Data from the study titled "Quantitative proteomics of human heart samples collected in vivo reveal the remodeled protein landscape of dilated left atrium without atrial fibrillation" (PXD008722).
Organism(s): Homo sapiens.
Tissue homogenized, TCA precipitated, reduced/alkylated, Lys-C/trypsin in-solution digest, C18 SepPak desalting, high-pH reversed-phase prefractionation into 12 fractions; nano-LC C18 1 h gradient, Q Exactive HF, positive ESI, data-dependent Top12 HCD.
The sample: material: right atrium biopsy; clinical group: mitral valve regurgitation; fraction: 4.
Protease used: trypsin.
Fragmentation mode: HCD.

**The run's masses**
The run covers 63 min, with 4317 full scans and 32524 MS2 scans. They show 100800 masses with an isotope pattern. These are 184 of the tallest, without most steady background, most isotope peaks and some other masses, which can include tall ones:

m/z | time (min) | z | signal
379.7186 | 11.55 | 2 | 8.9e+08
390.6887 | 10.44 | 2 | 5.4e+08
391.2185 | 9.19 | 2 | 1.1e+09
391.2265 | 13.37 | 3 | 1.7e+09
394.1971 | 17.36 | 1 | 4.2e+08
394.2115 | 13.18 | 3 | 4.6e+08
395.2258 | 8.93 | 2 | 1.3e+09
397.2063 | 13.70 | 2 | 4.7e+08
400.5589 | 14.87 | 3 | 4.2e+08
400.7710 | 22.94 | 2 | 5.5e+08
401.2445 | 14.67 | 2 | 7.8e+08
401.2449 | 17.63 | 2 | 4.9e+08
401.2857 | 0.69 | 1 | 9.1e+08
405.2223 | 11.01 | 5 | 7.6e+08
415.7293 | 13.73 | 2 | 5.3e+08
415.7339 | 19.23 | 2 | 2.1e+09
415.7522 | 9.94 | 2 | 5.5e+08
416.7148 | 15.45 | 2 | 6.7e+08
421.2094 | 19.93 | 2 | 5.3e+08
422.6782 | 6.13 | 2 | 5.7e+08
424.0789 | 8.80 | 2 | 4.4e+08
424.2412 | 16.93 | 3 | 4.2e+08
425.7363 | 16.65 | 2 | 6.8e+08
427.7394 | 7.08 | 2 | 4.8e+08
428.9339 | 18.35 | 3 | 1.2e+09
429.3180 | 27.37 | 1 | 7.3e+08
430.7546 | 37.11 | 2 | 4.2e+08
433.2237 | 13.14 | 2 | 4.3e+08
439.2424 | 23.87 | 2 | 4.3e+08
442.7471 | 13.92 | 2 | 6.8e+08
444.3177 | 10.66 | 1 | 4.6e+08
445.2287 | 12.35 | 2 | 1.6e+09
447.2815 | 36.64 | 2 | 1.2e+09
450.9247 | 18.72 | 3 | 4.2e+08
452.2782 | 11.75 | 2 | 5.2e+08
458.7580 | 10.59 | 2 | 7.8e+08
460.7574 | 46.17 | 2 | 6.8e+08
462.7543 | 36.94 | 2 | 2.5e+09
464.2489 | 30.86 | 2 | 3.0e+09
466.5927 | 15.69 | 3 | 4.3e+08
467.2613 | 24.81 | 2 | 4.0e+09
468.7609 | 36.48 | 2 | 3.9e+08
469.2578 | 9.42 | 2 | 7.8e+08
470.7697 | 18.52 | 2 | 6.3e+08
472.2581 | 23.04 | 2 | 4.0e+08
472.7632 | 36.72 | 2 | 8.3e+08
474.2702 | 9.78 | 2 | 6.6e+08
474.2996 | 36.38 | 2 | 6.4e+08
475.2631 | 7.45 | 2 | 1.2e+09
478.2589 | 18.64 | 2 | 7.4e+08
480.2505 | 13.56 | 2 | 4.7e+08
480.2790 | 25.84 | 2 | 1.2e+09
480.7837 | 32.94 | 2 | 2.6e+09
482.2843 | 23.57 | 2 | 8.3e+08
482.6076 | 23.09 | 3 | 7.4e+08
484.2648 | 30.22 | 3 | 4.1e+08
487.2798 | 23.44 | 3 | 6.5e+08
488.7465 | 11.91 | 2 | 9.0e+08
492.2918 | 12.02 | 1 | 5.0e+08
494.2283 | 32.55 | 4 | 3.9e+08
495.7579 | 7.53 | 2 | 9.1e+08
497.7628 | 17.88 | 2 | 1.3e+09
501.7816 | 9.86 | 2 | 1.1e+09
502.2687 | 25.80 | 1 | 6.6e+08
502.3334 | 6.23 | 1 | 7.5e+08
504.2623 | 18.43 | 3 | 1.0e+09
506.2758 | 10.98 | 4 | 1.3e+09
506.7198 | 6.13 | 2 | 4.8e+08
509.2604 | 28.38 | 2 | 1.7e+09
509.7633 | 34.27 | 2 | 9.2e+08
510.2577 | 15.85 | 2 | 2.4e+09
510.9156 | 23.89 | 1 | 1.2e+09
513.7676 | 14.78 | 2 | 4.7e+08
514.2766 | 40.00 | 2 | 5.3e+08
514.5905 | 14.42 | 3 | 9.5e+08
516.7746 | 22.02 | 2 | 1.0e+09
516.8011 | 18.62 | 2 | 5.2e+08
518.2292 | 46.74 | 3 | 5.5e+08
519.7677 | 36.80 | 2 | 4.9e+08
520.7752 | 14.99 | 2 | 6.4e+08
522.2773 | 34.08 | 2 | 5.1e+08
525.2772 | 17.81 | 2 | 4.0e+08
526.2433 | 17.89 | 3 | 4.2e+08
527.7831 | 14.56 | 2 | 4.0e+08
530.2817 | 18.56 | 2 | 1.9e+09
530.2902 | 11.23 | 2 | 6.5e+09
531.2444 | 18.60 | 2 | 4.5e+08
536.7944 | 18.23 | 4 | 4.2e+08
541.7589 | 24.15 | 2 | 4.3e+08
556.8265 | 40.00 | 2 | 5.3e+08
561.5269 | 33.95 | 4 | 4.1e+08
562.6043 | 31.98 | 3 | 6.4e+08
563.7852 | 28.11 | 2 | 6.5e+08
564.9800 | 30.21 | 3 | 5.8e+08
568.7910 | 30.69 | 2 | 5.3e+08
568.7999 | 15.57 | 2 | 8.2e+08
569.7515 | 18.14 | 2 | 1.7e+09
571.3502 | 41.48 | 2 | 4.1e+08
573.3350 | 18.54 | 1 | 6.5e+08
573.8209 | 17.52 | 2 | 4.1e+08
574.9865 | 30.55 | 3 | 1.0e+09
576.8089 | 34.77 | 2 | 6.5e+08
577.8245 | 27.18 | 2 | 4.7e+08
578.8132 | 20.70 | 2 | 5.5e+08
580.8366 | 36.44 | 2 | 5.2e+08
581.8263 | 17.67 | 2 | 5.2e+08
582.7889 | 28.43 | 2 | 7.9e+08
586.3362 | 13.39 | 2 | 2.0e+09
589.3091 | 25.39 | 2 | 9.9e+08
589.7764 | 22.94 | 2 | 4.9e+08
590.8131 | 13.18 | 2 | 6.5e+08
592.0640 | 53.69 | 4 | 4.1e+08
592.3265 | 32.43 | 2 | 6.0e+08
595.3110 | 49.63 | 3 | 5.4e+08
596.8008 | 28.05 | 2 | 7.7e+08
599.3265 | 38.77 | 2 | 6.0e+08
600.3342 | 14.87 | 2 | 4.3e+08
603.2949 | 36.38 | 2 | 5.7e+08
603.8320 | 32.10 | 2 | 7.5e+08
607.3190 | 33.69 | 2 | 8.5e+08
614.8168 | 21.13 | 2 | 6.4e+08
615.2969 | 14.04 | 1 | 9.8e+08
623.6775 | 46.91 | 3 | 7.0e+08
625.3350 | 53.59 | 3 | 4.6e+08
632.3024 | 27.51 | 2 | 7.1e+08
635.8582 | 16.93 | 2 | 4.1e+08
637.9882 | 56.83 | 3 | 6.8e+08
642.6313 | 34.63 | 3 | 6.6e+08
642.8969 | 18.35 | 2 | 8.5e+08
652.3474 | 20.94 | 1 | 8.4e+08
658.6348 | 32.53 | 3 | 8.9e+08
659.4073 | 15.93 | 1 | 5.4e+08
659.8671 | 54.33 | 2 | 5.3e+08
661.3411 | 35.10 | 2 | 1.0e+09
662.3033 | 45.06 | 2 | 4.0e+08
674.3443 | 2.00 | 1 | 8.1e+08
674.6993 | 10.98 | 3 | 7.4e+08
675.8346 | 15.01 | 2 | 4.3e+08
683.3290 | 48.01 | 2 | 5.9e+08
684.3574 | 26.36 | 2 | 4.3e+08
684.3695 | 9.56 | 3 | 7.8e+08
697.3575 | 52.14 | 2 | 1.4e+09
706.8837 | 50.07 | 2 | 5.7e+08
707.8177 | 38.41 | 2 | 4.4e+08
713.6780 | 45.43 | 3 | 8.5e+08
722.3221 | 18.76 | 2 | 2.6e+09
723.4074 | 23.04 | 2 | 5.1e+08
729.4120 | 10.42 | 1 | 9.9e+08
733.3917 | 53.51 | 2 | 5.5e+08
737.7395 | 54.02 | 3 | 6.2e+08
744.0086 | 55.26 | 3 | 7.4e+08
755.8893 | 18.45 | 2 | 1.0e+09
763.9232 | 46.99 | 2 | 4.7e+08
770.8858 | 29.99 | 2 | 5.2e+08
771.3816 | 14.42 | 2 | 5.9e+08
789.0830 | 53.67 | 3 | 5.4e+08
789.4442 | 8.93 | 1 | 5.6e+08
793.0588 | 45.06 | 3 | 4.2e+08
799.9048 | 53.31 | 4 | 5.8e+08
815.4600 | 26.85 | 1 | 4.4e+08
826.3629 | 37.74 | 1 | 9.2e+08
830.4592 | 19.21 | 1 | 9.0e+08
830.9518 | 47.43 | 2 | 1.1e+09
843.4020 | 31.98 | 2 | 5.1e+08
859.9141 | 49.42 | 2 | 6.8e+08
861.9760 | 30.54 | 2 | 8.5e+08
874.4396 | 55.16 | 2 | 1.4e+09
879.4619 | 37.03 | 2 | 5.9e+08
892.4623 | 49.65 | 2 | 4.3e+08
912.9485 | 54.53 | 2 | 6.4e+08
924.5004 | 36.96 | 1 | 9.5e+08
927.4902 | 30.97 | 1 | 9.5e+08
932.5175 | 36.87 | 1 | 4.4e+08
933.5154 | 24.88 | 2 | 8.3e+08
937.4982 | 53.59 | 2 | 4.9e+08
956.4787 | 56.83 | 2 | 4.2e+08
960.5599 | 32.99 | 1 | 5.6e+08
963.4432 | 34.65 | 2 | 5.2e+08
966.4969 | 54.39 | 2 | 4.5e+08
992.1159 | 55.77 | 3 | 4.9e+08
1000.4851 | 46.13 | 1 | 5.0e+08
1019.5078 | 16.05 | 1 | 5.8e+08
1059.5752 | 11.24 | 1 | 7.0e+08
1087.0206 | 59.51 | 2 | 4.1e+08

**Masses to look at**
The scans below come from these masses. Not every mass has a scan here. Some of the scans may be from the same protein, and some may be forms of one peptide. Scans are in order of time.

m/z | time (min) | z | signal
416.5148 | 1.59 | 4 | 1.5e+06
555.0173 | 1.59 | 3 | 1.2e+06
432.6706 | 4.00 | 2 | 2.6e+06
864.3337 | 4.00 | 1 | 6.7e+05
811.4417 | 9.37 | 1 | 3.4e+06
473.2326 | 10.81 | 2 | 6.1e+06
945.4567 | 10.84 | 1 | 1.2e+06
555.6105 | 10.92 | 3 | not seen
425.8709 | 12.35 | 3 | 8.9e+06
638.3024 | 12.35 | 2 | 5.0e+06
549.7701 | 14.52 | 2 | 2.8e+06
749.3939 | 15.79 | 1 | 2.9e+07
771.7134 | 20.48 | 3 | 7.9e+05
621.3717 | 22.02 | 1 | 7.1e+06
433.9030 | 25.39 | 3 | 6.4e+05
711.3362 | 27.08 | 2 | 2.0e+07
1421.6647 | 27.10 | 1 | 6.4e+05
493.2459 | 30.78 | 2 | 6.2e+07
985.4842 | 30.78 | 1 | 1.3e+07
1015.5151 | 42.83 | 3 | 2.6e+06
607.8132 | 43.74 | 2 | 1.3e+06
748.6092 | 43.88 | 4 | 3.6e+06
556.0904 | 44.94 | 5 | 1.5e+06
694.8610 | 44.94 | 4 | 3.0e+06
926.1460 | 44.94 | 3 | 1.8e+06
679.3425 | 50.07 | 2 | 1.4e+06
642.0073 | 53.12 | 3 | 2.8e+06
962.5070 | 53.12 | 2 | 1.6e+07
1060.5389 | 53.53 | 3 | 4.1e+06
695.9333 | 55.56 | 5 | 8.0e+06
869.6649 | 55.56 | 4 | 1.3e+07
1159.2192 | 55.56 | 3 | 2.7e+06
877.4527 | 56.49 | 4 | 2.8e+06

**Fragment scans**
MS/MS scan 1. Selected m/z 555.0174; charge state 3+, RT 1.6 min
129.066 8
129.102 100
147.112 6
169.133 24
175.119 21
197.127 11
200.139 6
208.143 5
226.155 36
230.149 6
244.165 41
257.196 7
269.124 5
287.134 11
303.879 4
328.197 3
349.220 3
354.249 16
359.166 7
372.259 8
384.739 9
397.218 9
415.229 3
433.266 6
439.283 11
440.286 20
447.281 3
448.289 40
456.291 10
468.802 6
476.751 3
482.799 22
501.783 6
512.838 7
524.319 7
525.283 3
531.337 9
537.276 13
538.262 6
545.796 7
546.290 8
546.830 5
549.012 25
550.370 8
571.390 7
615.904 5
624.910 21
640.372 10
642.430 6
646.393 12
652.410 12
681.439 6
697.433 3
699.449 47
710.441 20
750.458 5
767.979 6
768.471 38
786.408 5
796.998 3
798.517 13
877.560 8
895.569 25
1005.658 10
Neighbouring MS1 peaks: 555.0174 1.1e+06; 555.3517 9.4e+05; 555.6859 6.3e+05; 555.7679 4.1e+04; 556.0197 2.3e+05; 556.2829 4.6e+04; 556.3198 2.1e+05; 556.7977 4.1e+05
Proposed sequence: AGGTKPKKPVGAAKKPK, 99%
Protein: Histone H1.2 (H1-2, P16403)
Marked peaks: y1-H2O = 129.102; y7 = 699.449; y2 = 244.165; y9^2 = 448.289; b8 = 768.471; y2-H2O = 226.155; y9 = 895.569; precursor-H2O^3 = 549.012; PV-CO internal = 169.133; b10^2 = 482.799; y12^2 = 624.910; b15^2 = 710.441; y3-H2O = 354.249; y8 = 798.517; b14^2 = 646.393; b4 = 287.134; PV internal = 197.127; b7 = 640.372; y16^3 = 531.337; b5-H2O = 397.218; b8^2 = 384.739; PKKPV internal = 550.370; y3 = 372.259; b2 = 129.066; KK internal = 257.196; y5 = 571.390; PVGAAK internal = 524.319; y1 = 147.112; y6 = 642.430; b9^2 = 433.266; AK internal = 200.139; TK internal = 230.149; b4-H2O = 269.124; b12^2 = 546.830; b8-H2O = 750.458; GAAK internal = 328.197; b5 = 415.229

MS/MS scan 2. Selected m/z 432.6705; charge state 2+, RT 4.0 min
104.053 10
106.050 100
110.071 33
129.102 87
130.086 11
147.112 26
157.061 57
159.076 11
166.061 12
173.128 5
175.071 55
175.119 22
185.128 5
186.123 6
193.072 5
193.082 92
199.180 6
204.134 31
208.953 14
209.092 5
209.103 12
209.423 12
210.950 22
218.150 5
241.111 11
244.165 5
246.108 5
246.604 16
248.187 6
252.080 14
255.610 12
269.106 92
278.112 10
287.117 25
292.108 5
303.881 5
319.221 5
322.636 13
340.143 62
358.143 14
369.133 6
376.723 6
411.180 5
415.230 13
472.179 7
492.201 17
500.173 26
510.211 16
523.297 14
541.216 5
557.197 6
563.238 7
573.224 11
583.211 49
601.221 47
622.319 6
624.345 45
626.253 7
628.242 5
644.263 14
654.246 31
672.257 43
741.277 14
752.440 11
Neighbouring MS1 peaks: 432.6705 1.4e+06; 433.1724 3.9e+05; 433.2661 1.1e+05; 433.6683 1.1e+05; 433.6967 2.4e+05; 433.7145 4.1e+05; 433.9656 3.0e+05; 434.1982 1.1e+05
Proposed sequence: MHAC(cam)TASS, 99%
Protein: Serine/threonine-protein kinase Nek7 (NEK7, Q8TDX7)
Marked peaks: y1 = 106.050; y2 = 193.082; b2 = 269.106; b3 = 340.143; y2-H2O = 175.071; b5-H2O = 583.211; b5 = 601.221; b6 = 672.257; Imm-H = 110.071; b6-H2O = 654.246; b4 = 500.173; a6 = 644.263; b7-H2O = 741.277; y7-H2O^2 = 358.143; HA internal = 209.103; a5 = 573.224; AS internal = 159.076; a2 = 241.111; Imm-M = 104.053; a4 = 472.179; HAC(cam) internal = 369.133; b5-H2O^2 = 292.108; y3-H2O = 246.108

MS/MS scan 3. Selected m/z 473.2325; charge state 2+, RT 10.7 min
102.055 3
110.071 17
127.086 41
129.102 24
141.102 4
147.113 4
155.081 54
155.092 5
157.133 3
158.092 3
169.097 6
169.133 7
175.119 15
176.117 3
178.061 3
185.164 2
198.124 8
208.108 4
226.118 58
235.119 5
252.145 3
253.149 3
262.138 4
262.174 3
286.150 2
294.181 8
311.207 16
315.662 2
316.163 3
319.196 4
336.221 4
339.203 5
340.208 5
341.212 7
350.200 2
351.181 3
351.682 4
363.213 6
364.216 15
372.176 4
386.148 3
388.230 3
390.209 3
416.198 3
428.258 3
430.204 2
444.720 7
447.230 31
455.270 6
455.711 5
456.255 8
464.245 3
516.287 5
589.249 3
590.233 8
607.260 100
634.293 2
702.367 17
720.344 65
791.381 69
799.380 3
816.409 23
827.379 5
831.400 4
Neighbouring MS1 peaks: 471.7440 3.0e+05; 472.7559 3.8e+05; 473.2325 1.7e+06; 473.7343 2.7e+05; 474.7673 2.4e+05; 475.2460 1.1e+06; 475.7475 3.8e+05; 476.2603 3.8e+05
Proposed sequence: GPALC(cam)GSQR, 99%
Protein: Latent-transforming growth factor beta-binding protein 4 (LTBP4, Q8N2S1)
Marked peaks: y5 = 607.260; y7 = 791.381; y6 = 720.344; b3 = 226.118; b2 = 155.081; a2 = 127.086; y4 = 447.230; a4 = 311.207; y1 = 175.119; a3 = 198.124; y5-NH3 = 590.233; y8^2 = 444.720; PA internal = 169.097; b4 = 339.203; b3-H2O = 208.108; PA-CO internal = 141.102; y3 = 390.209; y1-NH3 = 158.092; y5-H2O = 589.249; y4-NH3 = 430.204; y2-NH3 = 286.150

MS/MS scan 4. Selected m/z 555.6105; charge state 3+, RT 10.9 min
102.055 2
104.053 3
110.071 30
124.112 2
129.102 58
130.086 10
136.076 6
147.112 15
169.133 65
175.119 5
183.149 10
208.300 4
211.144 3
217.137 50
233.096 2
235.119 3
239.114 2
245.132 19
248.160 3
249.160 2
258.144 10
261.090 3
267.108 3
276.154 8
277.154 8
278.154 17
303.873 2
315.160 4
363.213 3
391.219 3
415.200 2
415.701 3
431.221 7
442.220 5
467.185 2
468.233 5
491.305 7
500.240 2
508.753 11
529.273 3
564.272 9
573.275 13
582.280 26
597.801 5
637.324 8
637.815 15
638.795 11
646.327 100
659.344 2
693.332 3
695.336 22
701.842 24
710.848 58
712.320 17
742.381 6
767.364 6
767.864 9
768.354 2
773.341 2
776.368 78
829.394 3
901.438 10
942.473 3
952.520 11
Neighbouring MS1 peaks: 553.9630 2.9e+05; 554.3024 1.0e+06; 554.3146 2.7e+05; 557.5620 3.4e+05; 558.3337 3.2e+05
Proposed sequence: LMEPHRPERQDEK, 99%
Protein: Protein phosphatase 1F (PPM1F, P49593)
Marked peaks: y10^2 = 646.327; y12^2 = 776.368; y1-H2O = 129.102; y11^2 = 710.848; a2 = 217.137; Imm-H = 110.071; y11-H2O^2 = 701.842; b11^2 = 695.336; b2 = 245.132; y1 = 147.112; y2-H2O = 258.144; y7 = 901.438; y1-NH3 = 130.086; y12-H2O^2 13C = 767.864; y10-H2O^2 = 637.324; y2 = 276.154; b7^2 = 431.221; y12-H2O^2 = 767.364; y9^2 = 597.801; y7-H2O^2 = 442.220; PH internal = 235.119; y8^2 = 529.273; Imm-M = 104.053; ME internal = 261.090; PHR internal = 391.219; ME-CO internal = 233.096; Imm-E = 102.055

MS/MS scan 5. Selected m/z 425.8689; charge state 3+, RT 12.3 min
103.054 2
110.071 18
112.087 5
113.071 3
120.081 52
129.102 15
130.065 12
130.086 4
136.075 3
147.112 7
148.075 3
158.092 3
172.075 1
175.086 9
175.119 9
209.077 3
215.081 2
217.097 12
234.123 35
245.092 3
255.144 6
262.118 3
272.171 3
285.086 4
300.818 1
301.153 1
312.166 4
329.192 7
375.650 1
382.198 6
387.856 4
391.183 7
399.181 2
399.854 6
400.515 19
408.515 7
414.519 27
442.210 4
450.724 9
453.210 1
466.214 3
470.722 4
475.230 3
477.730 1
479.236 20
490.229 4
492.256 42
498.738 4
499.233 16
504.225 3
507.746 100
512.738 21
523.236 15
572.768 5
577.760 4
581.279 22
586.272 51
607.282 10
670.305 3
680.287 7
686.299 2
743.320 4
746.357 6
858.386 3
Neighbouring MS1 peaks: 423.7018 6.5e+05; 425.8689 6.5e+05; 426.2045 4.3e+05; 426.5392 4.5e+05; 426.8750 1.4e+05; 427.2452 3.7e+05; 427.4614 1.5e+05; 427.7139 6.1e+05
Proposed sequence: NFGGHRDYGPR, 99%
Protein: TATA-binding protein-associated factor 2N (TAF15, Q92804)
Marked peaks: y9^2 = 507.746; Imm-F = 120.081; y4 = 492.256; a2 = 234.123; y10^2 = 581.279; y8^2 = 479.236; Imm-H = 110.071; y9-NH3^2 = 499.233; y5 = 607.282; y7^2 = 450.724; y1 = 175.119; y3 = 329.192; y6-NH3 = 746.357; y6^2 = 382.198; y2-NH3 = 255.144; Imm-R-NH3 = 112.087; y10-NH3^2 = 572.768; y7-NH3^2 = 442.210; y10^3 = 387.856; y9-H2O^2 = 498.738; y8-NH3^2 = 470.722; y3-NH3 = 312.166; Imm-Y = 136.075; y1-NH3 = 158.092; b2 = 262.118; y4-NH3 = 475.230; GHRD internal = 466.214; b2-NH3 = 245.092; y2 = 272.171

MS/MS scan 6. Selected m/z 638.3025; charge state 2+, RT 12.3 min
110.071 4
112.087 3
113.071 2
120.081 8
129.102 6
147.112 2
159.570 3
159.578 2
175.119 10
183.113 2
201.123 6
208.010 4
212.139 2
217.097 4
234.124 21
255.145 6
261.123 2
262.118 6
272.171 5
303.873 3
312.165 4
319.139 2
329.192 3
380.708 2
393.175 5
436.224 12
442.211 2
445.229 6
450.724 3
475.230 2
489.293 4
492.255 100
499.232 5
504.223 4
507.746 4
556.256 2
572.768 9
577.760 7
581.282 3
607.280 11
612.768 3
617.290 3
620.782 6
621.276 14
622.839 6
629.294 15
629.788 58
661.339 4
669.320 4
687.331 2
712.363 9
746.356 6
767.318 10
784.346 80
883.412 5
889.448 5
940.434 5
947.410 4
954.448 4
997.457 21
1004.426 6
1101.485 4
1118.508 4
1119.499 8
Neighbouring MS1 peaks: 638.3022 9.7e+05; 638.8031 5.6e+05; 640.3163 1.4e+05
Same neutral mass as scan 5, at another charge and at about the same time. Shared peaks include that scan's y1, y2, y3, y4, y5, y7^2, y9^2 and y10^2.
Proposed sequence: NFGGHRDYGPR, 99%
Protein: TATA-binding protein-associated factor 2N (TAF15, Q92804)
Marked peaks: y4 = 492.255; b7 = 784.346; precursor-NH3^2 = 629.788; y9-NH3 = 997.457; a2 = 234.124; precursor-H2O^2 = 629.294; y5 = 607.280; y1 = 175.119; b7-NH3 = 767.318; y10-NH3^2 = 572.768; Imm-F = 120.081; b2 = 262.118; y2-NH3 = 255.145; b9 = 1004.426; y6-NH3 = 746.356; y8-NH3 = 940.434; y9-NH3^2 = 499.232; y2 = 272.171; y7-NH3 = 883.412; Imm-H = 110.071; y9^2 = 507.746; y3-NH3 = 312.165; b10 = 1101.485; b6 = 669.320; b8 = 947.410; Imm-R-NH3 = 112.087; y3 = 329.192; y10^2 = 581.282; y7^2 = 450.724; y7-NH3^2 = 442.211; y4-NH3 = 475.230; b3 = 319.139

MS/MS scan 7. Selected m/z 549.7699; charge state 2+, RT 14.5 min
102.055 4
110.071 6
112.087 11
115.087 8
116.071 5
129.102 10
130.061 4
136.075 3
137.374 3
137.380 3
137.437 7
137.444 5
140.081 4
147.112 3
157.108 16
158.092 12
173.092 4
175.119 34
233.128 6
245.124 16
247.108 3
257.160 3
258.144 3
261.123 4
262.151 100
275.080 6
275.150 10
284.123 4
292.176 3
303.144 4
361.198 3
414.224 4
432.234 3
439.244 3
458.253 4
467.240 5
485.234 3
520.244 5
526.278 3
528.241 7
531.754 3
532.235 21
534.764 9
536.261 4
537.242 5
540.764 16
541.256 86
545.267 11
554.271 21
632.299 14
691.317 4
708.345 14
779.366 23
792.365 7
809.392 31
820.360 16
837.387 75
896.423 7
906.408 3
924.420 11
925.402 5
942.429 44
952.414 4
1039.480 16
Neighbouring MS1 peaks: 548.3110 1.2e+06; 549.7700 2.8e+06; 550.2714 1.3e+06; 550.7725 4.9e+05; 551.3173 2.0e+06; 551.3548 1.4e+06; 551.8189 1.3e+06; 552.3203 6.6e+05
Proposed sequence: RYFSPGESR, 99%
Protein: Supervillin (SVIL, O95425)
Marked peaks: y2 = 262.151; precursor-NH3^2 = 541.256; b7 = 837.387; y8 = 942.429; y1 = 175.119; a7 = 809.392; y7 = 779.366; b4 = 554.271; y2-NH3 = 245.124; precursor-H2O^2 = 540.764; y1-H2O = 157.108; b7-NH3 = 820.360; b6 = 708.345; y6 = 632.299; y1-NH3 = 158.092; Imm-R-NH3 = 112.087; y5 = 545.267; b8 = 924.420; a8 = 896.423; y5-NH3 = 528.241; y8-NH3 = 925.402; b3 = 467.240; b4-NH3 = 537.242; Imm-E = 102.055; PGE internal = 284.123; b2-NH3 = 303.144; b6-NH3 = 691.317; b4-H2O = 536.261; Imm-Y = 136.075; a4 = 526.278; a3 = 439.244; b8-H2O = 906.408; a2 = 292.176

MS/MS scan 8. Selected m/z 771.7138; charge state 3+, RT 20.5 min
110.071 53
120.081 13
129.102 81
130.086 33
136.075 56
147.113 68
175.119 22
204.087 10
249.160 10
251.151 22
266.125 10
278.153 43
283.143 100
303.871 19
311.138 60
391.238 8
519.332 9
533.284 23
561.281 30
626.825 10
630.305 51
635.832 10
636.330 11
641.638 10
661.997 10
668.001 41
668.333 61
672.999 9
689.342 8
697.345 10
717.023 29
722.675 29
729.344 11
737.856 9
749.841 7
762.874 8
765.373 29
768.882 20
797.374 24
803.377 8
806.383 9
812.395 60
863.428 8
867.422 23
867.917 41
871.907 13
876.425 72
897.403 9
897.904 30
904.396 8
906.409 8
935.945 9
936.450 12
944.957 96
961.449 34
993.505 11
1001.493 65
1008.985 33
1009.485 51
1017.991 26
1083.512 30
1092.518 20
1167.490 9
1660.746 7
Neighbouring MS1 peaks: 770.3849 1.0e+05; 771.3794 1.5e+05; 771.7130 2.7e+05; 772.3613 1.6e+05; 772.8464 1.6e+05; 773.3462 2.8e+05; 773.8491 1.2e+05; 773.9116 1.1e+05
Proposed sequence: YFLHQSHEEREHAEKLMK picked at isotope +1, 99%
Protein: Ferritin heavy chain (FTH1, P02794)
Marked peaks: a2 = 283.143; y15^2 = 944.957; y1-H2O = 129.102; y14^2 = 876.425; y1 = 147.113; y16^2 = 1001.493; y16^3 13C = 668.333; y13^2 = 812.395; b2 = 311.138; Imm-Y = 136.075; Imm-H = 110.071; y15^3 = 630.305; b16-NH3^2 = 1009.485; y2 = 278.153; y14-NH3^2 = 867.917; y16^3 = 668.001; b15^2 = 961.449; b16-H2O^2 = 1008.985; y1-NH3 = 130.086; b4 = 561.281; b17^2 = 1083.512; b14^2 13C = 897.904; y17^3 = 717.023; precursor-H2O^3 = 765.373; b16^2 = 1017.991; a4 = 533.284; y14-H2O^2 = 867.422; LH internal = 251.151; y12^2 = 768.882; Imm-F = 120.081; y15-NH3^2 = 936.450; y10^2 13C = 636.330; HQ internal = 266.125; y10^2 = 635.832; y10-H2O^2 = 626.825; b14^2 = 897.403; y15-H2O^2 = 935.945; y4 = 519.332; y3 = 391.238; b5 = 689.342

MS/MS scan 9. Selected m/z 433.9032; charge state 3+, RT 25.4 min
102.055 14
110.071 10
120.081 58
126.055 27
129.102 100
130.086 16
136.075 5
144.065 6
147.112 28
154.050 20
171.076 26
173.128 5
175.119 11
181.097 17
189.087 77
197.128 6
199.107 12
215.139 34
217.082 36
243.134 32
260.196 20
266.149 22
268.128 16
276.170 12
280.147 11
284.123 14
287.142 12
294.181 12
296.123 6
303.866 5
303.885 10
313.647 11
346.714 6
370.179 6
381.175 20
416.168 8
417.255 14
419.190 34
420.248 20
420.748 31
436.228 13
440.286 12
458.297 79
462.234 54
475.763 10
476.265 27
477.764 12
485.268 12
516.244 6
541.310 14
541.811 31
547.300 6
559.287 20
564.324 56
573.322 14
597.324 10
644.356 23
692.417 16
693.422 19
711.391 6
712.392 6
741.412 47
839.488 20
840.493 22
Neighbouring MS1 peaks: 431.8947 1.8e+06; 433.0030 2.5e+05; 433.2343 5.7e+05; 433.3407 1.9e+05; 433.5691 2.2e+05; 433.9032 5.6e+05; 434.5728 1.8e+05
Proposed sequence: AKDFPPADPTIK, 99%
Protein: Glutathione S-transferase theta-1 (GSTT1, P30711)
Marked peaks: y1-H2O = 129.102; y4 = 458.297; Imm-F = 120.081; b4 = 462.234; y7 = 741.412; y1 = 147.112; y6 = 644.356; PPA internal = 266.149; b5 = 559.287; PPAD internal = 381.175; y2 = 260.196; y1-NH3 = 130.086; y5 = 573.322; PAD internal = 284.123; y4-H2O = 440.286; b5^2 = 280.147
Likely co-fragmented peptide: SELEFKFNRK [z=3] - b2 = 217.082; y3 = 417.255; y4 = 564.324; y5 = 692.417; y6 = 839.488

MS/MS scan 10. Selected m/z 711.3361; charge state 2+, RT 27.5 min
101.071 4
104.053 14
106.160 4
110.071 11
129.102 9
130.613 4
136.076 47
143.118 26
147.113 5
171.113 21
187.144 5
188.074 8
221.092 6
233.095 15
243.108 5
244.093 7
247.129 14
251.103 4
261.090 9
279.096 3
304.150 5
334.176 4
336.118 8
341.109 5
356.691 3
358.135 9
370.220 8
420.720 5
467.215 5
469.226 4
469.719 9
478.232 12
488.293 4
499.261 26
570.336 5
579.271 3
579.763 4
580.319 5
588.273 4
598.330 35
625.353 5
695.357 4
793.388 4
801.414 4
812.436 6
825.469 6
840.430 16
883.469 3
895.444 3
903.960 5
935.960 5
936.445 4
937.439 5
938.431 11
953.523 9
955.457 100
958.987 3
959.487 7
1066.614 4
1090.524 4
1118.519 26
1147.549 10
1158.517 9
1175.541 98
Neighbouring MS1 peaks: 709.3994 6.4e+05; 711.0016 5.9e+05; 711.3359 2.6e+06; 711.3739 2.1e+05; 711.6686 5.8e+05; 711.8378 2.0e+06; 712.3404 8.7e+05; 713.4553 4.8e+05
Proposed sequence: RAAAEVNQDYGLD, 99%
Protein: Fumarate hydratase, mitochondrial (FH, P07954)
Marked peaks: b9 = 955.457; b11 = 1175.541; Imm-Y = 136.076; b6 = 598.330; GL-CO internal = 143.118; b10 = 1118.519; b5 = 499.261; GL internal = 171.113; b8 = 840.430; y2 = 247.129; b9^2 = 478.232; b9-NH3 = 938.431; a11 = 1147.549; b9-NH3^2 = 469.719; b11-NH3 = 1158.517; NQD internal = 358.135; DYG internal = 336.118; b4 = 370.220; QD internal = 244.093; a8 = 812.436; YG internal = 221.092; a6 = 570.336; NQ internal = 243.108; b6-H2O = 580.319; y3 = 304.150; y4 = 467.215; b9-H2O = 937.439; b8^2 = 420.720; a10 = 1090.524; b9-H2O^2 = 469.226; DY-CO internal = 251.103; b11^2 = 588.273; b11-NH3^2 = 579.763; Imm-Q = 101.071; YGL internal = 334.176; DY internal = 279.096; b11-H2O^2 = 579.271; b7^2 = 356.691

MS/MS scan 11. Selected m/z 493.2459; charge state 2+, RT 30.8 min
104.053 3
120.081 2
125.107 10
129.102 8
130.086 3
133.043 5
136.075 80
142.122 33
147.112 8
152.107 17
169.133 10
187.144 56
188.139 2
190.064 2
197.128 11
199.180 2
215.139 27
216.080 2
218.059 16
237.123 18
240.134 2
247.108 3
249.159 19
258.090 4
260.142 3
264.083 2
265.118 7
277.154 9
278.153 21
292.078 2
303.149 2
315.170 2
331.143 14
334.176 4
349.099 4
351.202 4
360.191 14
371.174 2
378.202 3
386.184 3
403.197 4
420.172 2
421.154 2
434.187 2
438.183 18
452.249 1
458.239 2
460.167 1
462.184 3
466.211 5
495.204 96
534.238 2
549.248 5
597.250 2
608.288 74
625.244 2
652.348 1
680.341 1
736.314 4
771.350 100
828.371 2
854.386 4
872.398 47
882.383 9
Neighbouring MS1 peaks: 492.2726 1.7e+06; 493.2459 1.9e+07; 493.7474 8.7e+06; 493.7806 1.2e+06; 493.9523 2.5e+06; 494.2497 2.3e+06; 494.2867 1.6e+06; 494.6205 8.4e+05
Proposed sequence: LTYLGC(cam)MK, 99%
Protein: Rab GTPase-activating protein 1-like (RABGAP1L, Q5R372)
Marked peaks: y6 = 771.350; y4 = 495.204; Imm-Y = 136.075; y5 = 608.288; a2 = 187.144; y7 = 872.398; b2 = 215.139; y2 = 278.153; YL-CO internal = 249.159; TY-CO internal = 237.123; y3 = 438.183; GC(cam) internal = 218.059; LGC(cam) internal = 331.143; b3-H2O = 360.191; b2-H2O = 197.128; YL internal = 277.154; y1-H2O = 129.102; y1 = 147.112; TY internal = 265.118; Imm-C(cam) = 133.043; GC(cam)M internal = 349.099; y7-H2O = 854.386; YLG internal = 334.176; TY-H2O internal = 247.108; y2-H2O = 260.142; y1-NH3 = 130.086; Imm-M = 104.053; b3 = 378.202; LGC(cam)M internal = 462.184; C(cam)M internal = 292.078; C(cam)M-CO internal = 264.083; GC(cam)-CO internal = 190.064; y3-NH3 = 421.154; y3-H2O = 420.172

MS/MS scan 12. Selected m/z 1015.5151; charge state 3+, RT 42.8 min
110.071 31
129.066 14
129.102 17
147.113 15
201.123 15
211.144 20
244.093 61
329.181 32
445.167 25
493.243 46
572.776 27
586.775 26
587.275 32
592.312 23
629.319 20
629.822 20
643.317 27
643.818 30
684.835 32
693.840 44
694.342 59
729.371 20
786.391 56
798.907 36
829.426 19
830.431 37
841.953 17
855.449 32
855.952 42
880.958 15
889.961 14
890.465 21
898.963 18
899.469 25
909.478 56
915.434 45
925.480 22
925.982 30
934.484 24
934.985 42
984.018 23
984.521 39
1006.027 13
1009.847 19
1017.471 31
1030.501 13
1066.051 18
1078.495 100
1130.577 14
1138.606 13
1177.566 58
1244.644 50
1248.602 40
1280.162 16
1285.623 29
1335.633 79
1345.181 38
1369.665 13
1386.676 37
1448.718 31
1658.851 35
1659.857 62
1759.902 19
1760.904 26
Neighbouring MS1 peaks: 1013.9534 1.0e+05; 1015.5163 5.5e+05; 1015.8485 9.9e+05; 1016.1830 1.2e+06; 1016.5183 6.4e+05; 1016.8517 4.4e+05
Proposed sequence: GADINAP(ox)DKHHITPLLSAVYEGHVSC(cam)VK, 45%; else GADINAPDKH(ox)HITPLLSAVYEGHVSC(cam)VK, 20%; else GADINAPDKHH(ox)ITPLLSAVYEGHVSC(cam)VK, 5%; else other, 30%
The site of the modification is ambiguous.
Protein: Myotrophin (MTPN, P58546), if the peptide is right
Marked peaks under the best match: y9 = 1078.495; y12 = 1335.633; y15 13C = 1659.857; b3 = 244.093; b13^2 13C = 694.342; y10 = 1177.566; y7 = 786.391; y4 = 493.243; y8 = 915.434; b13^2 = 693.840; b16^2 13C = 855.952; b18^2 13C = 934.985; y11 = 1248.602; b19^2 13C = 984.521; b13 = 1386.676; b15^2 = 798.907; y15 = 1658.851; b11^2 13C = 587.275; b13-H2O^2 = 684.835; b16^2 = 855.449; b10-H2O = 1017.471; Imm-H = 110.071; y13 = 1448.718; b12^2 13C = 643.818; b18-H2O^2 13C = 925.982; b12 = 1285.623; b12^2 = 643.317; b11^2 = 586.775; y16 13C = 1760.904; b17^2 13C = 899.469; b18^2 = 934.484; y5 = 592.312; b19^2 = 984.018; b18-H2O^2 = 925.480; b17-H2O^2 13C = 890.465; y6 = 729.371; PL internal = 211.144; y16 = 1759.902; b17^2 = 898.963; y1-H2O = 129.102; y1 = 147.113; LS internal = 201.123; b2 = 129.066; b17-H2O^2 = 889.961

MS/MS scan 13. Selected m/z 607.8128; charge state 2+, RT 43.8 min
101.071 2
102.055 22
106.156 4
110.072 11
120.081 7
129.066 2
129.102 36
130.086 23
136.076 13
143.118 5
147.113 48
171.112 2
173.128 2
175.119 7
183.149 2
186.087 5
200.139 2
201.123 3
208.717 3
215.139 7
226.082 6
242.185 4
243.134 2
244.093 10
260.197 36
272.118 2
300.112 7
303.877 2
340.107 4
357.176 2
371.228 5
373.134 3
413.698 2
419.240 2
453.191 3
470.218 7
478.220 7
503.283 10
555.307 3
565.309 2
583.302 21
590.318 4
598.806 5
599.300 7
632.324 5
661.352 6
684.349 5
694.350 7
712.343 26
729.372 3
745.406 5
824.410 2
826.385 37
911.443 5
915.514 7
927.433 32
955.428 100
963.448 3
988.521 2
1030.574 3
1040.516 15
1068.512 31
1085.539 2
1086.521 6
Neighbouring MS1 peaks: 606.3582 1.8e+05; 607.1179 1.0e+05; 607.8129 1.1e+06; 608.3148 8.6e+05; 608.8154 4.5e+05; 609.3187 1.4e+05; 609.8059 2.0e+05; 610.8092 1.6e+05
Proposed sequence: C(pyrocam)RGLLENELK, 75%; else other, 25%
Protein: LIM and cysteine-rich domains protein 1 (LMCD1, Q9NZU5), if the peptide is right
Marked peaks: b8 = 955.428; y1 = 147.113; b7 = 826.385; y1-H2O = 129.102; y2 = 260.197; a8 = 927.433; b9 = 1068.512; b6 = 712.343; y1-NH3 = 130.086; Imm-E = 102.055; b5 = 583.302; a9 = 1040.516; y4 = 503.283; EN internal = 244.093; LE-CO internal = 215.139; b8^2 = 478.220; b2 = 300.112; b4 = 470.218; y8 = 915.514; precursor-NH3^2 = 599.300; EN-H2O internal = 226.082; y6 = 745.406; precursor-H2O^2 = 598.806; a6 = 684.349; GL-CO internal = 143.118; y3-H2O = 371.228; y5 = 632.324; y2-H2O = 242.185; b3-NH3 = 340.107; b4-NH3 = 453.191; a5 = 555.307; ENE internal = 373.134; LE internal = 243.134; a2 = 272.118; b7^2 = 413.698; GL internal = 171.112; LEN internal = 357.176

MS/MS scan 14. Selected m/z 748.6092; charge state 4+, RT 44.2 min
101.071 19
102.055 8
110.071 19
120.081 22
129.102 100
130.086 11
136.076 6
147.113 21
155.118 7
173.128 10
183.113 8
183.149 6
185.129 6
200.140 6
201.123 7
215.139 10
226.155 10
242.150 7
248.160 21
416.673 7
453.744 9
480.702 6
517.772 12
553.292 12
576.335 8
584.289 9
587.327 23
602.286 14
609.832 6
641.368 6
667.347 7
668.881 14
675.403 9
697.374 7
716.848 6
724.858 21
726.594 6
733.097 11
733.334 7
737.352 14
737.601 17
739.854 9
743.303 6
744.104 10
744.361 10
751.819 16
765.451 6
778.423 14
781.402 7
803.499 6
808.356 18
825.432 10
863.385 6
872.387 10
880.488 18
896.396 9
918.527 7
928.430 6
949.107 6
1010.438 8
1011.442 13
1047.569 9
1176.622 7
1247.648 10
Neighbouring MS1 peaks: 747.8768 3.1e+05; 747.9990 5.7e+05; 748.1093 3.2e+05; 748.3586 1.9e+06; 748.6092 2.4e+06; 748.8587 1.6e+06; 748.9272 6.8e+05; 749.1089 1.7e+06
Proposed sequence: not identified

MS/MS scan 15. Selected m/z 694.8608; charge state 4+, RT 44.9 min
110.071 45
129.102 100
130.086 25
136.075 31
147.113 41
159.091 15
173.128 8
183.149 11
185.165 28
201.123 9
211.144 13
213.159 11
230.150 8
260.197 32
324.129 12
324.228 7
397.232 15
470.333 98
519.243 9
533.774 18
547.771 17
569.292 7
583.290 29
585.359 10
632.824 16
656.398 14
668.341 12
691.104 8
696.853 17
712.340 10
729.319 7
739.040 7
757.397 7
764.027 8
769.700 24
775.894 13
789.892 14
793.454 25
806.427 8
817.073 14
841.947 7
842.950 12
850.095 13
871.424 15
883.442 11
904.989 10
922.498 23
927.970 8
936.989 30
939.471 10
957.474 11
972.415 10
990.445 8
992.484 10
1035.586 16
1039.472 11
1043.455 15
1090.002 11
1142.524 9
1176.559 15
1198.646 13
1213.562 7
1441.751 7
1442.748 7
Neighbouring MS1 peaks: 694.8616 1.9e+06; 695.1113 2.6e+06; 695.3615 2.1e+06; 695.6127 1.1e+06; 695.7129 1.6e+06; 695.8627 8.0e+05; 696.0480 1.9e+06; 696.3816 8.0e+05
Proposed sequence: KTVAYHEAGHAVAGWYLEHADPLLK, 99%
Protein: Mitochondrial inner membrane m-AAA protease component AFG3L2 (AFG3L2, Q9Y4W6)
Marked peaks: y1-H2O = 129.102; y4 = 470.333; Imm-H = 110.071; y1 = 147.113; y2 = 260.197; Imm-Y = 136.075; b11^2 = 583.290; y1-NH3 = 130.086; y7 = 793.454; b21^3 = 769.700; y8 = 922.498; b10^2 = 547.771; b14^2 = 696.853; y9 = 1035.586; b12^2 = 632.824; Imm-W = 159.091; y7^2 = 397.232; b16^2 = 871.424; y6 = 656.398; b15^2 = 789.892; y10 = 1198.646; PL internal = 211.144; HAD internal = 324.129; b13^2 = 668.341; y24^3 = 883.442; b9 = 957.474; PL-CO internal = 183.149; b9-H2O = 939.471; y5 = 585.359; b18^2 = 992.484; TV internal = 201.123; y14^2 = 806.427; b17^2 = 927.970; TV-CO internal = 173.128; b2 = 230.150; y12 13C = 1442.748; y12 = 1441.751; PLL internal = 324.228; y15^2 = 841.947

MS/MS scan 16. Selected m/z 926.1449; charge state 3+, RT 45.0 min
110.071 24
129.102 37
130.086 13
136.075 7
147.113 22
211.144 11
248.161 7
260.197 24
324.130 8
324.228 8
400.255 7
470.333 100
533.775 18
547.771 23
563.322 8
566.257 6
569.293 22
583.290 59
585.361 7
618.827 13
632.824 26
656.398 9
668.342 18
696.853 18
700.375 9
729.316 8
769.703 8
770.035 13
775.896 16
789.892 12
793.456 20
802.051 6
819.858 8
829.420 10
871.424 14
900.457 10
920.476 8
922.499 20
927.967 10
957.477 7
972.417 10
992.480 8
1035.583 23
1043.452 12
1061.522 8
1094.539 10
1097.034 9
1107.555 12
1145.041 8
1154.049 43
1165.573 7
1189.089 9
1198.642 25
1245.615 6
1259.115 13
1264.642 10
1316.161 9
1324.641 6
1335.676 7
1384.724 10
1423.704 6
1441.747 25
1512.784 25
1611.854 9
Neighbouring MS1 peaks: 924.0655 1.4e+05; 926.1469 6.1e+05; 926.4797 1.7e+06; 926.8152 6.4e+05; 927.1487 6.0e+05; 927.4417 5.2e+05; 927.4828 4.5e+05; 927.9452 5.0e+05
Same neutral mass as scan 15, in a different charge state and at about the same time. Recurring here: scan 15's y4, y5, y6, y7, y8, y9, y10 and y12.
Proposed sequence: KTVAYHEAGHAVAGWYLEHADPLLK, 99%
Protein: Mitochondrial inner membrane m-AAA protease component AFG3L2 (AFG3L2, Q9Y4W6)
Marked peaks: y4 = 470.333; b11^2 = 583.290; b21^2 = 1154.049; y1-H2O = 129.102; b12^2 = 632.824; y13 = 1512.784; y12 = 1441.747; y10 = 1198.642; y2 = 260.197; Imm-H = 110.071; b10^2 = 547.771; y9 = 1035.583; y1 = 147.113; y8 = 922.499; y7 = 793.456; b14^2 = 696.853; b13^2 = 668.342; b16^2 = 871.424; b23^2 = 1259.115; y1-NH3 = 130.086; y20^2 = 1107.555; b15^2 = 789.892; PL internal = 211.144; b7 = 829.420; b12 = 1264.642; b8 = 900.457; b17^2 = 927.967; y11 = 1384.724; b10 = 1094.539; y6 = 656.398; y24-NH3^2 = 1316.161; b6 = 700.375; y14 = 1611.854; y21^2 = 1189.089; b21-H2O^2 = 1145.041; b5 = 563.322; HAD internal = 324.130; PLL internal = 324.228; precursor-NH3^3 = 920.476; b18^2 = 992.480; b11 = 1165.573; Imm-Y = 136.075; b13 = 1335.676; b9 = 957.477; b4 = 400.255; y5 = 585.361

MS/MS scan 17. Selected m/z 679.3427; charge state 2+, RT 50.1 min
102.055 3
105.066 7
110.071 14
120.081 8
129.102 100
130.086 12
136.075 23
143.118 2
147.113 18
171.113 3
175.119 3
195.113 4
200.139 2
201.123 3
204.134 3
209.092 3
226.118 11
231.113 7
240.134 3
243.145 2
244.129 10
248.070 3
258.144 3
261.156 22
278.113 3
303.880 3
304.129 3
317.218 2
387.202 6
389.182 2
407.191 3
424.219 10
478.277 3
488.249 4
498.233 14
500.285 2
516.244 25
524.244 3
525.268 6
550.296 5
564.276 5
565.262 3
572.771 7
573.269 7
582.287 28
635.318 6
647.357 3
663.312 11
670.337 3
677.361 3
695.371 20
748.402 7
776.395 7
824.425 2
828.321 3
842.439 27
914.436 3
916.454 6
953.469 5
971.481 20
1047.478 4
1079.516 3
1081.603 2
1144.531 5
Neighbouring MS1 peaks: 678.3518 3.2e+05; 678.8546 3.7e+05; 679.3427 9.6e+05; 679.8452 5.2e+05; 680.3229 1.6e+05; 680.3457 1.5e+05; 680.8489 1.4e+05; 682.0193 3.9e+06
Proposed sequence: (pyro)-QFKEFLGTYNK, 99%
Protein: Mitochondrial import inner membrane translocase subunit Tim9 (TIMM9, Q9Y5J7)
Marked peaks: y1-H2O = 129.102; y5 = 582.287; y7 = 842.439; b4 = 516.244; Imm-Y = 136.075; y2 = 261.156; y8 = 971.481; y6 = 695.371; y1 = 147.113; b4-H2O = 498.233; y1-NH3 = 130.086; b5 = 663.312; y3 = 424.219; y2-NH3 = 244.129; Imm-F = 120.081; a2 = 231.113; a6 = 748.402; b6 = 776.395; b3 = 387.202; b8-H2O = 916.454; a5 = 635.318; y4 = 525.268; y8-H2O = 953.469; y5-H2O = 564.276; y9^2 = 550.296; a4 = 488.249; KE-H2O internal = 240.134; YN internal = 278.113; Imm-E = 102.055; precursor-H2O^2 = 670.337; b9-H2O = 1079.516; y3-NH3 = 407.191; KE internal = 258.144; LG internal = 171.113; y6-H2O = 677.361; y5-NH3 = 565.262; y2-H2O = 243.145; LG-CO internal = 143.118; y7-H2O = 824.425

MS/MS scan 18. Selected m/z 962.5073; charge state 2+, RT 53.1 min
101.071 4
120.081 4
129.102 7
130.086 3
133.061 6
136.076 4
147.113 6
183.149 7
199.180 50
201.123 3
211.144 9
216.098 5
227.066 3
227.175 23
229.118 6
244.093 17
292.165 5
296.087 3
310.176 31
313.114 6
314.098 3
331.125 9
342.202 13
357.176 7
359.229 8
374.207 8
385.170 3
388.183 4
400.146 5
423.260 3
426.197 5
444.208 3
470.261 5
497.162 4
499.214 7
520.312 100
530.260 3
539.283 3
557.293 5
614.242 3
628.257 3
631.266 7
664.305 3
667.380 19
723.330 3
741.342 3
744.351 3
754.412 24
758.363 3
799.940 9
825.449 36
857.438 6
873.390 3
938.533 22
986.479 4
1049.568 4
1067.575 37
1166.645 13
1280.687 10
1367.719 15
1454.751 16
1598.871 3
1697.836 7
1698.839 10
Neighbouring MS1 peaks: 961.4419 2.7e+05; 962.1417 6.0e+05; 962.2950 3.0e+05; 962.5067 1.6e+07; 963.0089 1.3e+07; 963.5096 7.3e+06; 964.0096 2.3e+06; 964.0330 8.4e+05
Proposed sequence: IIDQSSNVEIASFPIYK, 99%
Protein: Rab GTPase-activating protein 1-like (RABGAP1L, Q5R372)
Marked peaks: y4 = 520.312; a2 = 199.180; y9 = 1067.575; y7 = 825.449; y2 = 310.176; y6 = 754.412; b2 = 227.175; y8 = 938.533; y5 = 667.380; DQ internal = 244.093; y13 = 1454.751; y12 = 1367.719; y10 = 1166.645; b3 = 342.202; y11 = 1280.687; y15 13C = 1698.839; PI internal = 211.144; DQS internal = 331.125; PIY internal = 374.207; y15 = 1697.836; IDQ internal = 357.176; PI-CO internal = 183.149; y1-H2O = 129.102; DQS-H2O internal = 313.114; y1 = 147.113; b8 = 857.438; ID internal = 229.118; b4 = 470.261; b5 = 557.293; y2-H2O = 292.165; QS internal = 216.098; Imm-Y = 136.076; y9-H2O = 1049.568; b9 = 986.479; SSNV internal = 388.183; Imm-F = 120.081; Imm-Q = 101.071; y1-NH3 = 130.086; b7 = 758.363; y3 = 423.260; IDQS internal = 444.208; ID-CO internal = 201.123; b7-NH3 = 741.342; b5-H2O = 539.283

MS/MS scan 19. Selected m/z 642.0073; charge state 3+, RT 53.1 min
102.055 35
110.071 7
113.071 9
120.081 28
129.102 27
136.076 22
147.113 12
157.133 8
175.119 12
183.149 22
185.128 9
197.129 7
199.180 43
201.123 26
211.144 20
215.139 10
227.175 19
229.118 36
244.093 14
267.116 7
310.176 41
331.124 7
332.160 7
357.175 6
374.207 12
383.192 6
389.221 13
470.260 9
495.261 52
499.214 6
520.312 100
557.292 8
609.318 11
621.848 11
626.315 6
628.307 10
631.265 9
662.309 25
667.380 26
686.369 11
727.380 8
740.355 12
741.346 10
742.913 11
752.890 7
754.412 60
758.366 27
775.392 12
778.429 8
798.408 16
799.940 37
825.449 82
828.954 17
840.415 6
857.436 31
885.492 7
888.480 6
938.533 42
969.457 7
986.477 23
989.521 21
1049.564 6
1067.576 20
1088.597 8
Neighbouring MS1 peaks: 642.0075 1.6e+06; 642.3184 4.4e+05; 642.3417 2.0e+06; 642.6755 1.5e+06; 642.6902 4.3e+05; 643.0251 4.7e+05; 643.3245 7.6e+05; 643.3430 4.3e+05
The same neutral mass as scan 18, at another charge and at about the same time. Shared peaks include scan 18's y1, y2, y4, y5, y6, y7, y8 and y9.
Proposed sequence: IIDQSSNVEIASFPIYK, 99%
Protein: Rab GTPase-activating protein 1-like (RABGAP1L, Q5R372)
Marked peaks: y4 = 520.312; y7 = 825.449; y6 = 754.412; a2 = 199.180; y8 = 938.533; y2 = 310.176; ID internal = 229.118; Imm-E = 102.055; b8 = 857.436; Imm-F = 120.081; y1-H2O = 129.102; b7 = 758.366; y5 = 667.380; ID-CO internal = 201.123; b9 = 986.477; PI-CO internal = 183.149; Imm-Y = 136.076; y9 = 1067.576; PI internal = 211.144; b2 = 227.175; DQ internal = 244.093; y1 = 147.113; b7-H2O = 740.355; PIY internal = 374.207; b7-NH3 = 741.346; b4 = 470.260; IA internal = 185.128; IA-CO internal = 157.133; b5 = 557.292; b9-NH3 = 969.457; SFP internal = 332.160; DQS internal = 331.124; IDQ internal = 357.175; b6-H2O = 626.315; y9-H2O = 1049.564; b8-NH3 = 840.415

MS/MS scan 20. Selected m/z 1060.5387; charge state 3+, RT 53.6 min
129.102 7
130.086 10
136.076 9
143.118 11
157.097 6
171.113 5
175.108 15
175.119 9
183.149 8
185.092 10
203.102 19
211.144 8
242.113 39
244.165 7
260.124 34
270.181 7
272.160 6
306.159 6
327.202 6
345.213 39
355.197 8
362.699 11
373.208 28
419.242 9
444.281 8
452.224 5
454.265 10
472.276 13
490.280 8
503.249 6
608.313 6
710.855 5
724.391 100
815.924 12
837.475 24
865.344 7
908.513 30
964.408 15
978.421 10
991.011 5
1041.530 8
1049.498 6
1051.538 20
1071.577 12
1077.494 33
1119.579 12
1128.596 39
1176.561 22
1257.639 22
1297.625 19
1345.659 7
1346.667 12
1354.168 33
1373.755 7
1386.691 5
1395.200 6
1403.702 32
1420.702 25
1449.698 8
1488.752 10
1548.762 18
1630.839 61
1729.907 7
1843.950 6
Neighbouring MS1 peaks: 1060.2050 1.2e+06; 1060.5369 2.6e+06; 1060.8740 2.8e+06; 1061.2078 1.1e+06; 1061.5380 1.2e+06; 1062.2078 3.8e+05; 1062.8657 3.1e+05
Proposed sequence: not identified

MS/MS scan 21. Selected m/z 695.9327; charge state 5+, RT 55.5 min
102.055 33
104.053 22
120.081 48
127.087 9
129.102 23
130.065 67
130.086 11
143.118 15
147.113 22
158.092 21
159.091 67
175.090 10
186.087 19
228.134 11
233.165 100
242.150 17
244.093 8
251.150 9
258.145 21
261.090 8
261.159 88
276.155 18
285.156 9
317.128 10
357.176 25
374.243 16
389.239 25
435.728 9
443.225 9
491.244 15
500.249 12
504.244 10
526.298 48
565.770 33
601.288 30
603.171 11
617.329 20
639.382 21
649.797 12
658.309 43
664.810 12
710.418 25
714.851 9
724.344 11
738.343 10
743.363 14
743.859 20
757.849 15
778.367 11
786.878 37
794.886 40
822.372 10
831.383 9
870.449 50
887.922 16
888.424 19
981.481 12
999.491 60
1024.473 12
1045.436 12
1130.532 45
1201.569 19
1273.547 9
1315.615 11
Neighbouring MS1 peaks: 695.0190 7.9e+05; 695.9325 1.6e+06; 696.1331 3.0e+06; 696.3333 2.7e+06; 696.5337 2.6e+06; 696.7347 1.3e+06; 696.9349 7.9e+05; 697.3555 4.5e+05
Proposed sequence: IFLQDIKKPDC(cam)DDWESGLNAMEC(cam)ALHLEK, 99%
Protein: Ferritin heavy chain (FTH1, P02794)
Marked peaks: a2 = 233.165; b2 = 261.159; Imm-W = 159.091; y8 = 999.491; y7 = 870.449; Imm-F = 120.081; y4 = 526.298; y9 = 1130.532; y11^2 = 658.309; b13^2 = 794.886; y14^2 = 786.878; y9^2 = 565.770; Imm-E = 102.055; y10^2 = 601.288; LQD internal = 357.176; y3 = 389.239; y6 = 710.418; y1-H2O = 129.102; y1 = 147.113; Imm-M = 104.053; NA-CO internal = 158.092; y2-H2O = 258.145; y5 = 639.382; b5 = 617.329; y13^2 13C = 743.859; b14^2 13C = 888.424; NA internal = 186.087; y10 = 1201.569; y2 = 276.155; LQ internal = 242.150; b3 = 374.243; b14^2 = 887.922; y8-H2O^2 = 491.244; y13^2 = 743.363; y8^2 = 500.249; y11-NH3^2 = 649.797; b17^2 = 1024.473; y8-H2O = 981.481; y14-NH3^2 = 778.367; PDC(cam)DD internal = 603.171; y1-NH3 = 130.086; y11 = 1315.615; LN internal = 228.134; NAM internal = 317.128; FLQD internal = 504.244; LH internal = 251.150; y12^2 = 714.851; y7^2 = 435.728; GLN internal = 285.156; ME internal = 261.090; QD internal = 244.093

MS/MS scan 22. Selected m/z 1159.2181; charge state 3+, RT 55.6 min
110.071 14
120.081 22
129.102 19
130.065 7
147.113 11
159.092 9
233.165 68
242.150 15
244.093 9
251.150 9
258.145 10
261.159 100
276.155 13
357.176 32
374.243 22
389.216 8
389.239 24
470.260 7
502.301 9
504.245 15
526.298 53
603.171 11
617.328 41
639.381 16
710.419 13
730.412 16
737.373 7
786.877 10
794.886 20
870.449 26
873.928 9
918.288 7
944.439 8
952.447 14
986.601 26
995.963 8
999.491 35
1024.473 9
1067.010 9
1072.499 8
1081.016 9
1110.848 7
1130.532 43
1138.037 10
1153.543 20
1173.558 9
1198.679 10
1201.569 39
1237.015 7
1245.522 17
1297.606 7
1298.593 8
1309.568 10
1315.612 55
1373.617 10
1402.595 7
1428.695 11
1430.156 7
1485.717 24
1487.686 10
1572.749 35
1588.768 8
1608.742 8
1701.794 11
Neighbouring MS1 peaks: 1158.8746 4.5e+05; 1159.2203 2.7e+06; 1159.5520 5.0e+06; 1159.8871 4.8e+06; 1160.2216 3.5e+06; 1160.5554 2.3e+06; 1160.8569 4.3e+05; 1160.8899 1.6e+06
The same neutral mass as scan 21, in a different charge state and at about the same time. Shared peaks include scan 21's y5, y6, y7, y8, y9, y10, y11 and y14^2.
Proposed sequence: IFLQDIKKPDC(cam)DDWESGLNAMEC(cam)ALHLEK, 99%
Protein: Ferritin heavy chain (FTH1, P02794)
Marked peaks: b2 = 261.159; a2 = 233.165; y11 = 1315.612; y4 = 526.298; y9 = 1130.532; b5 = 617.328; y10 = 1201.569; y14 = 1572.749; y8 = 999.491; LQD internal = 357.176; b8 = 986.601; y7 = 870.449; y13 = 1485.717; y3 = 389.239; b3 = 374.243; Imm-F = 120.081; b13^2 = 794.886; precursor-NH3^3 = 1153.543; y1-H2O = 129.102; y21^2 = 1245.522; b6 = 730.412; y5 = 639.381; FLQD internal = 504.245; LQ internal = 242.150; b15^2 = 952.447; Imm-H = 110.071; y6 = 710.419; y2 = 276.155; y15 = 1701.794; y1 = 147.113; PDC(cam)DD internal = 603.171; y12 = 1428.695; b19^2 = 1138.037; y2-H2O = 258.145; y22^2 = 1309.568; y23^2 = 1373.617; y14^2 = 786.877; b10 = 1198.679; b17^2 = 1024.473; Imm-W = 159.092; b4 = 502.301; b18^2 = 1081.016; LH internal = 251.150; b20^2 = 1173.558; QD internal = 244.093; y11-NH3 = 1298.593; y16^2 = 944.439; b18-NH3^2 = 1072.499; b16^2 = 995.963; b13 = 1588.768; FLQ internal = 389.216; y24^2 = 1430.156; y11-H2O = 1297.606; LQDI internal = 470.260; b12^2 = 737.373; y21-NH3^2 = 1237.015

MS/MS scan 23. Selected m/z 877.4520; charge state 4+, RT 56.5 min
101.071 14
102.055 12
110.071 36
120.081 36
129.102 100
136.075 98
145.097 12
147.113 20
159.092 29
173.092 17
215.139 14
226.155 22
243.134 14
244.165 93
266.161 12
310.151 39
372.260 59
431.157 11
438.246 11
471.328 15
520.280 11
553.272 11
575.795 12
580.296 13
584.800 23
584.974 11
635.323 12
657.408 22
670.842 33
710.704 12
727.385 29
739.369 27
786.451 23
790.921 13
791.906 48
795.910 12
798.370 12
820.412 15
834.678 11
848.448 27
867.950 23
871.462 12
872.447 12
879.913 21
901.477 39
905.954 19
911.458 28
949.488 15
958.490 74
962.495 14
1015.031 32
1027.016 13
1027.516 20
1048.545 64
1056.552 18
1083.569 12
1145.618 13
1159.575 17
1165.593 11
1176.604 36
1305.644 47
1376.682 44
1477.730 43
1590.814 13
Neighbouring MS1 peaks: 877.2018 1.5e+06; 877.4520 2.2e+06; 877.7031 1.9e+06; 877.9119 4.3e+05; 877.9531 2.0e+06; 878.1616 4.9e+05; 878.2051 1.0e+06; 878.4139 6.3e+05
Proposed sequence: TAHKN(deam)GSTLKETAIELGYLTAEQFDEWVKPK picked at isotope +1, 90%
Protein: Fumarate hydratase, mitochondrial (FH, P07954)
Marked peaks: y1-H2O = 129.102; Imm-Y = 136.075; y2 = 244.165; b18^2 = 958.490; y8 = 1048.545; y3 = 372.260; b15^2 = 791.906; y10 = 1305.644; y11 = 1376.682; y12 = 1477.730; y7 = 901.477; b3 = 310.151; Imm-H = 110.071; Imm-F = 120.081; y9 = 1176.604; b13^2 = 670.842; b19^2 = 1015.031; Imm-W = 159.092; b14^2 = 727.385; b9 = 911.458; b16^2 = 848.448; y12^2 = 739.369; y6 = 786.451; b11^2 = 584.800; b17-H2O^2 = 867.950; y2-H2O = 226.155; y5 = 657.408; y17^2 13C = 1027.516; y1 = 147.113; y15^2 = 905.954; b20-H2O^2 = 1056.552; b2 = 173.092; y9-NH3 = 1159.575; b18-H2O^2 = 949.488; y4 = 471.328; TL internal = 215.139; IE internal = 243.134; Imm-Q = 101.071; y16^2 = 962.495; y17^2 = 1027.016; y13 = 1590.814; y9-NH3^2 = 580.296; b11-H2O^2 = 575.795; a2 = 145.097; b12^2 = 635.323; Imm-E = 102.055; y13^2 = 795.910; b20^3 = 710.704; b8 = 798.370; HK internal = 266.161; b4 = 438.246; b17^3 = 584.974; b5 = 553.272; b10^2 = 520.280; b22^2 = 1165.593; DEW internal = 431.157

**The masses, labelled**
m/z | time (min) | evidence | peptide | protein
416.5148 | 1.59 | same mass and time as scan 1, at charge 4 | AGGTKPKKPVGAAKKPK | H1-2
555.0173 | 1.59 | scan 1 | AGGTKPKKPVGAAKKPK | H1-2
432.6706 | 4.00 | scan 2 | MHAC(cam)TASS | NEK7
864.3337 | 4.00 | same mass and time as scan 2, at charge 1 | MHAC(cam)TASS | NEK7
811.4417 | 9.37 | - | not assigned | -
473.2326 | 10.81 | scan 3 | GPALC(cam)GSQR | LTBP4
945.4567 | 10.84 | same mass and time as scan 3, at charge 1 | GPALC(cam)GSQR | LTBP4
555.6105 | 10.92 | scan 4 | LMEPHRPERQDEK | PPM1F
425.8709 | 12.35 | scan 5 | NFGGHRDYGPR | TAF15
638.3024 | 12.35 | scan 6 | NFGGHRDYGPR | TAF15
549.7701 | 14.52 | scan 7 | RYFSPGESR | SVIL
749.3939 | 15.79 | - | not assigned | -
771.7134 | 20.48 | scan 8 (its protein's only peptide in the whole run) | YFLHQSHEEREHAEKLMK picked at isotope +1 | FTH1 (rests on one peptide)
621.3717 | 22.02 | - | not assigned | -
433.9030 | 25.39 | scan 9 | AKDFPPADPTIK | GSTT1
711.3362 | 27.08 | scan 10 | RAAAEVNQDYGLD | FH
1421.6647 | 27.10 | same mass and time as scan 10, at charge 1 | RAAAEVNQDYGLD | FH
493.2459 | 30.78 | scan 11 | LTYLGC(cam)MK | RABGAP1L
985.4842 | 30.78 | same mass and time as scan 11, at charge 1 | LTYLGC(cam)MK | RABGAP1L
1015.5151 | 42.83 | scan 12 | GADINAP(ox)DKHHITPLLSAVYEGHVSC(cam)VK (only a guess) | MTPN, if the peptide is right
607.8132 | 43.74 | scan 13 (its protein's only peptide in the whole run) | C(pyrocam)RGLLENELK (uncertain) | LMCD1, if the peptide is right (rests on one peptide)
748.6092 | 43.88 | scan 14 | not assigned | -
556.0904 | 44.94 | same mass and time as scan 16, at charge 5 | KTVAYHEAGHAVAGWYLEHADPLLK | AFG3L2
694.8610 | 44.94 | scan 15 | KTVAYHEAGHAVAGWYLEHADPLLK | AFG3L2
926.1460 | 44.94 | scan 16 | KTVAYHEAGHAVAGWYLEHADPLLK | AFG3L2
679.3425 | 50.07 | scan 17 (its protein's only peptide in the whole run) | (pyro)-QFKEFLGTYNK | TIMM9 (rests on one peptide)
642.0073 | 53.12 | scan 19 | IIDQSSNVEIASFPIYK | RABGAP1L
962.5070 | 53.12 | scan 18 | IIDQSSNVEIASFPIYK | RABGAP1L
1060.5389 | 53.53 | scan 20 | not assigned | -
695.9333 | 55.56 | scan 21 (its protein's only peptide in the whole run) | IFLQDIKKPDC(cam)DDWESGLNAMEC(cam)ALHLEK | FTH1 (rests on one peptide)
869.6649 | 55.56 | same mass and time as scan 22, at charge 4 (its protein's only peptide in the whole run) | IFLQDIKKPDC(cam)DDWESGLNAMEC(cam)ALHLEK | FTH1 (rests on one peptide)
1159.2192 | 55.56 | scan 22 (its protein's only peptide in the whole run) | IFLQDIKKPDC(cam)DDWESGLNAMEC(cam)ALHLEK | FTH1 (rests on one peptide)
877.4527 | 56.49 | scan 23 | TAHKN(deam)GSTLKETAIELGYLTAEQFDEWVKPK picked at isotope +1 | FH

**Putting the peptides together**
- Scans 8, 21 and 22: 2 peptides of Ferritin heavy chain (FTH1, P02794). These scans cover residues 55-72 and 81-109 of its 183 residues.
- Scans 10 and 23: 2 peptides of Fumarate hydratase, mitochondrial (FH, P07954). These scans cover residues 101-113 and 474-504 of its 510 residues.
- Scans 11, 18 and 19: 2 peptides of Rab GTPase-activating protein 1-like (RABGAP1L, Q5R372). These scans cover residues 134-141 and 182-198 of its 815 residues.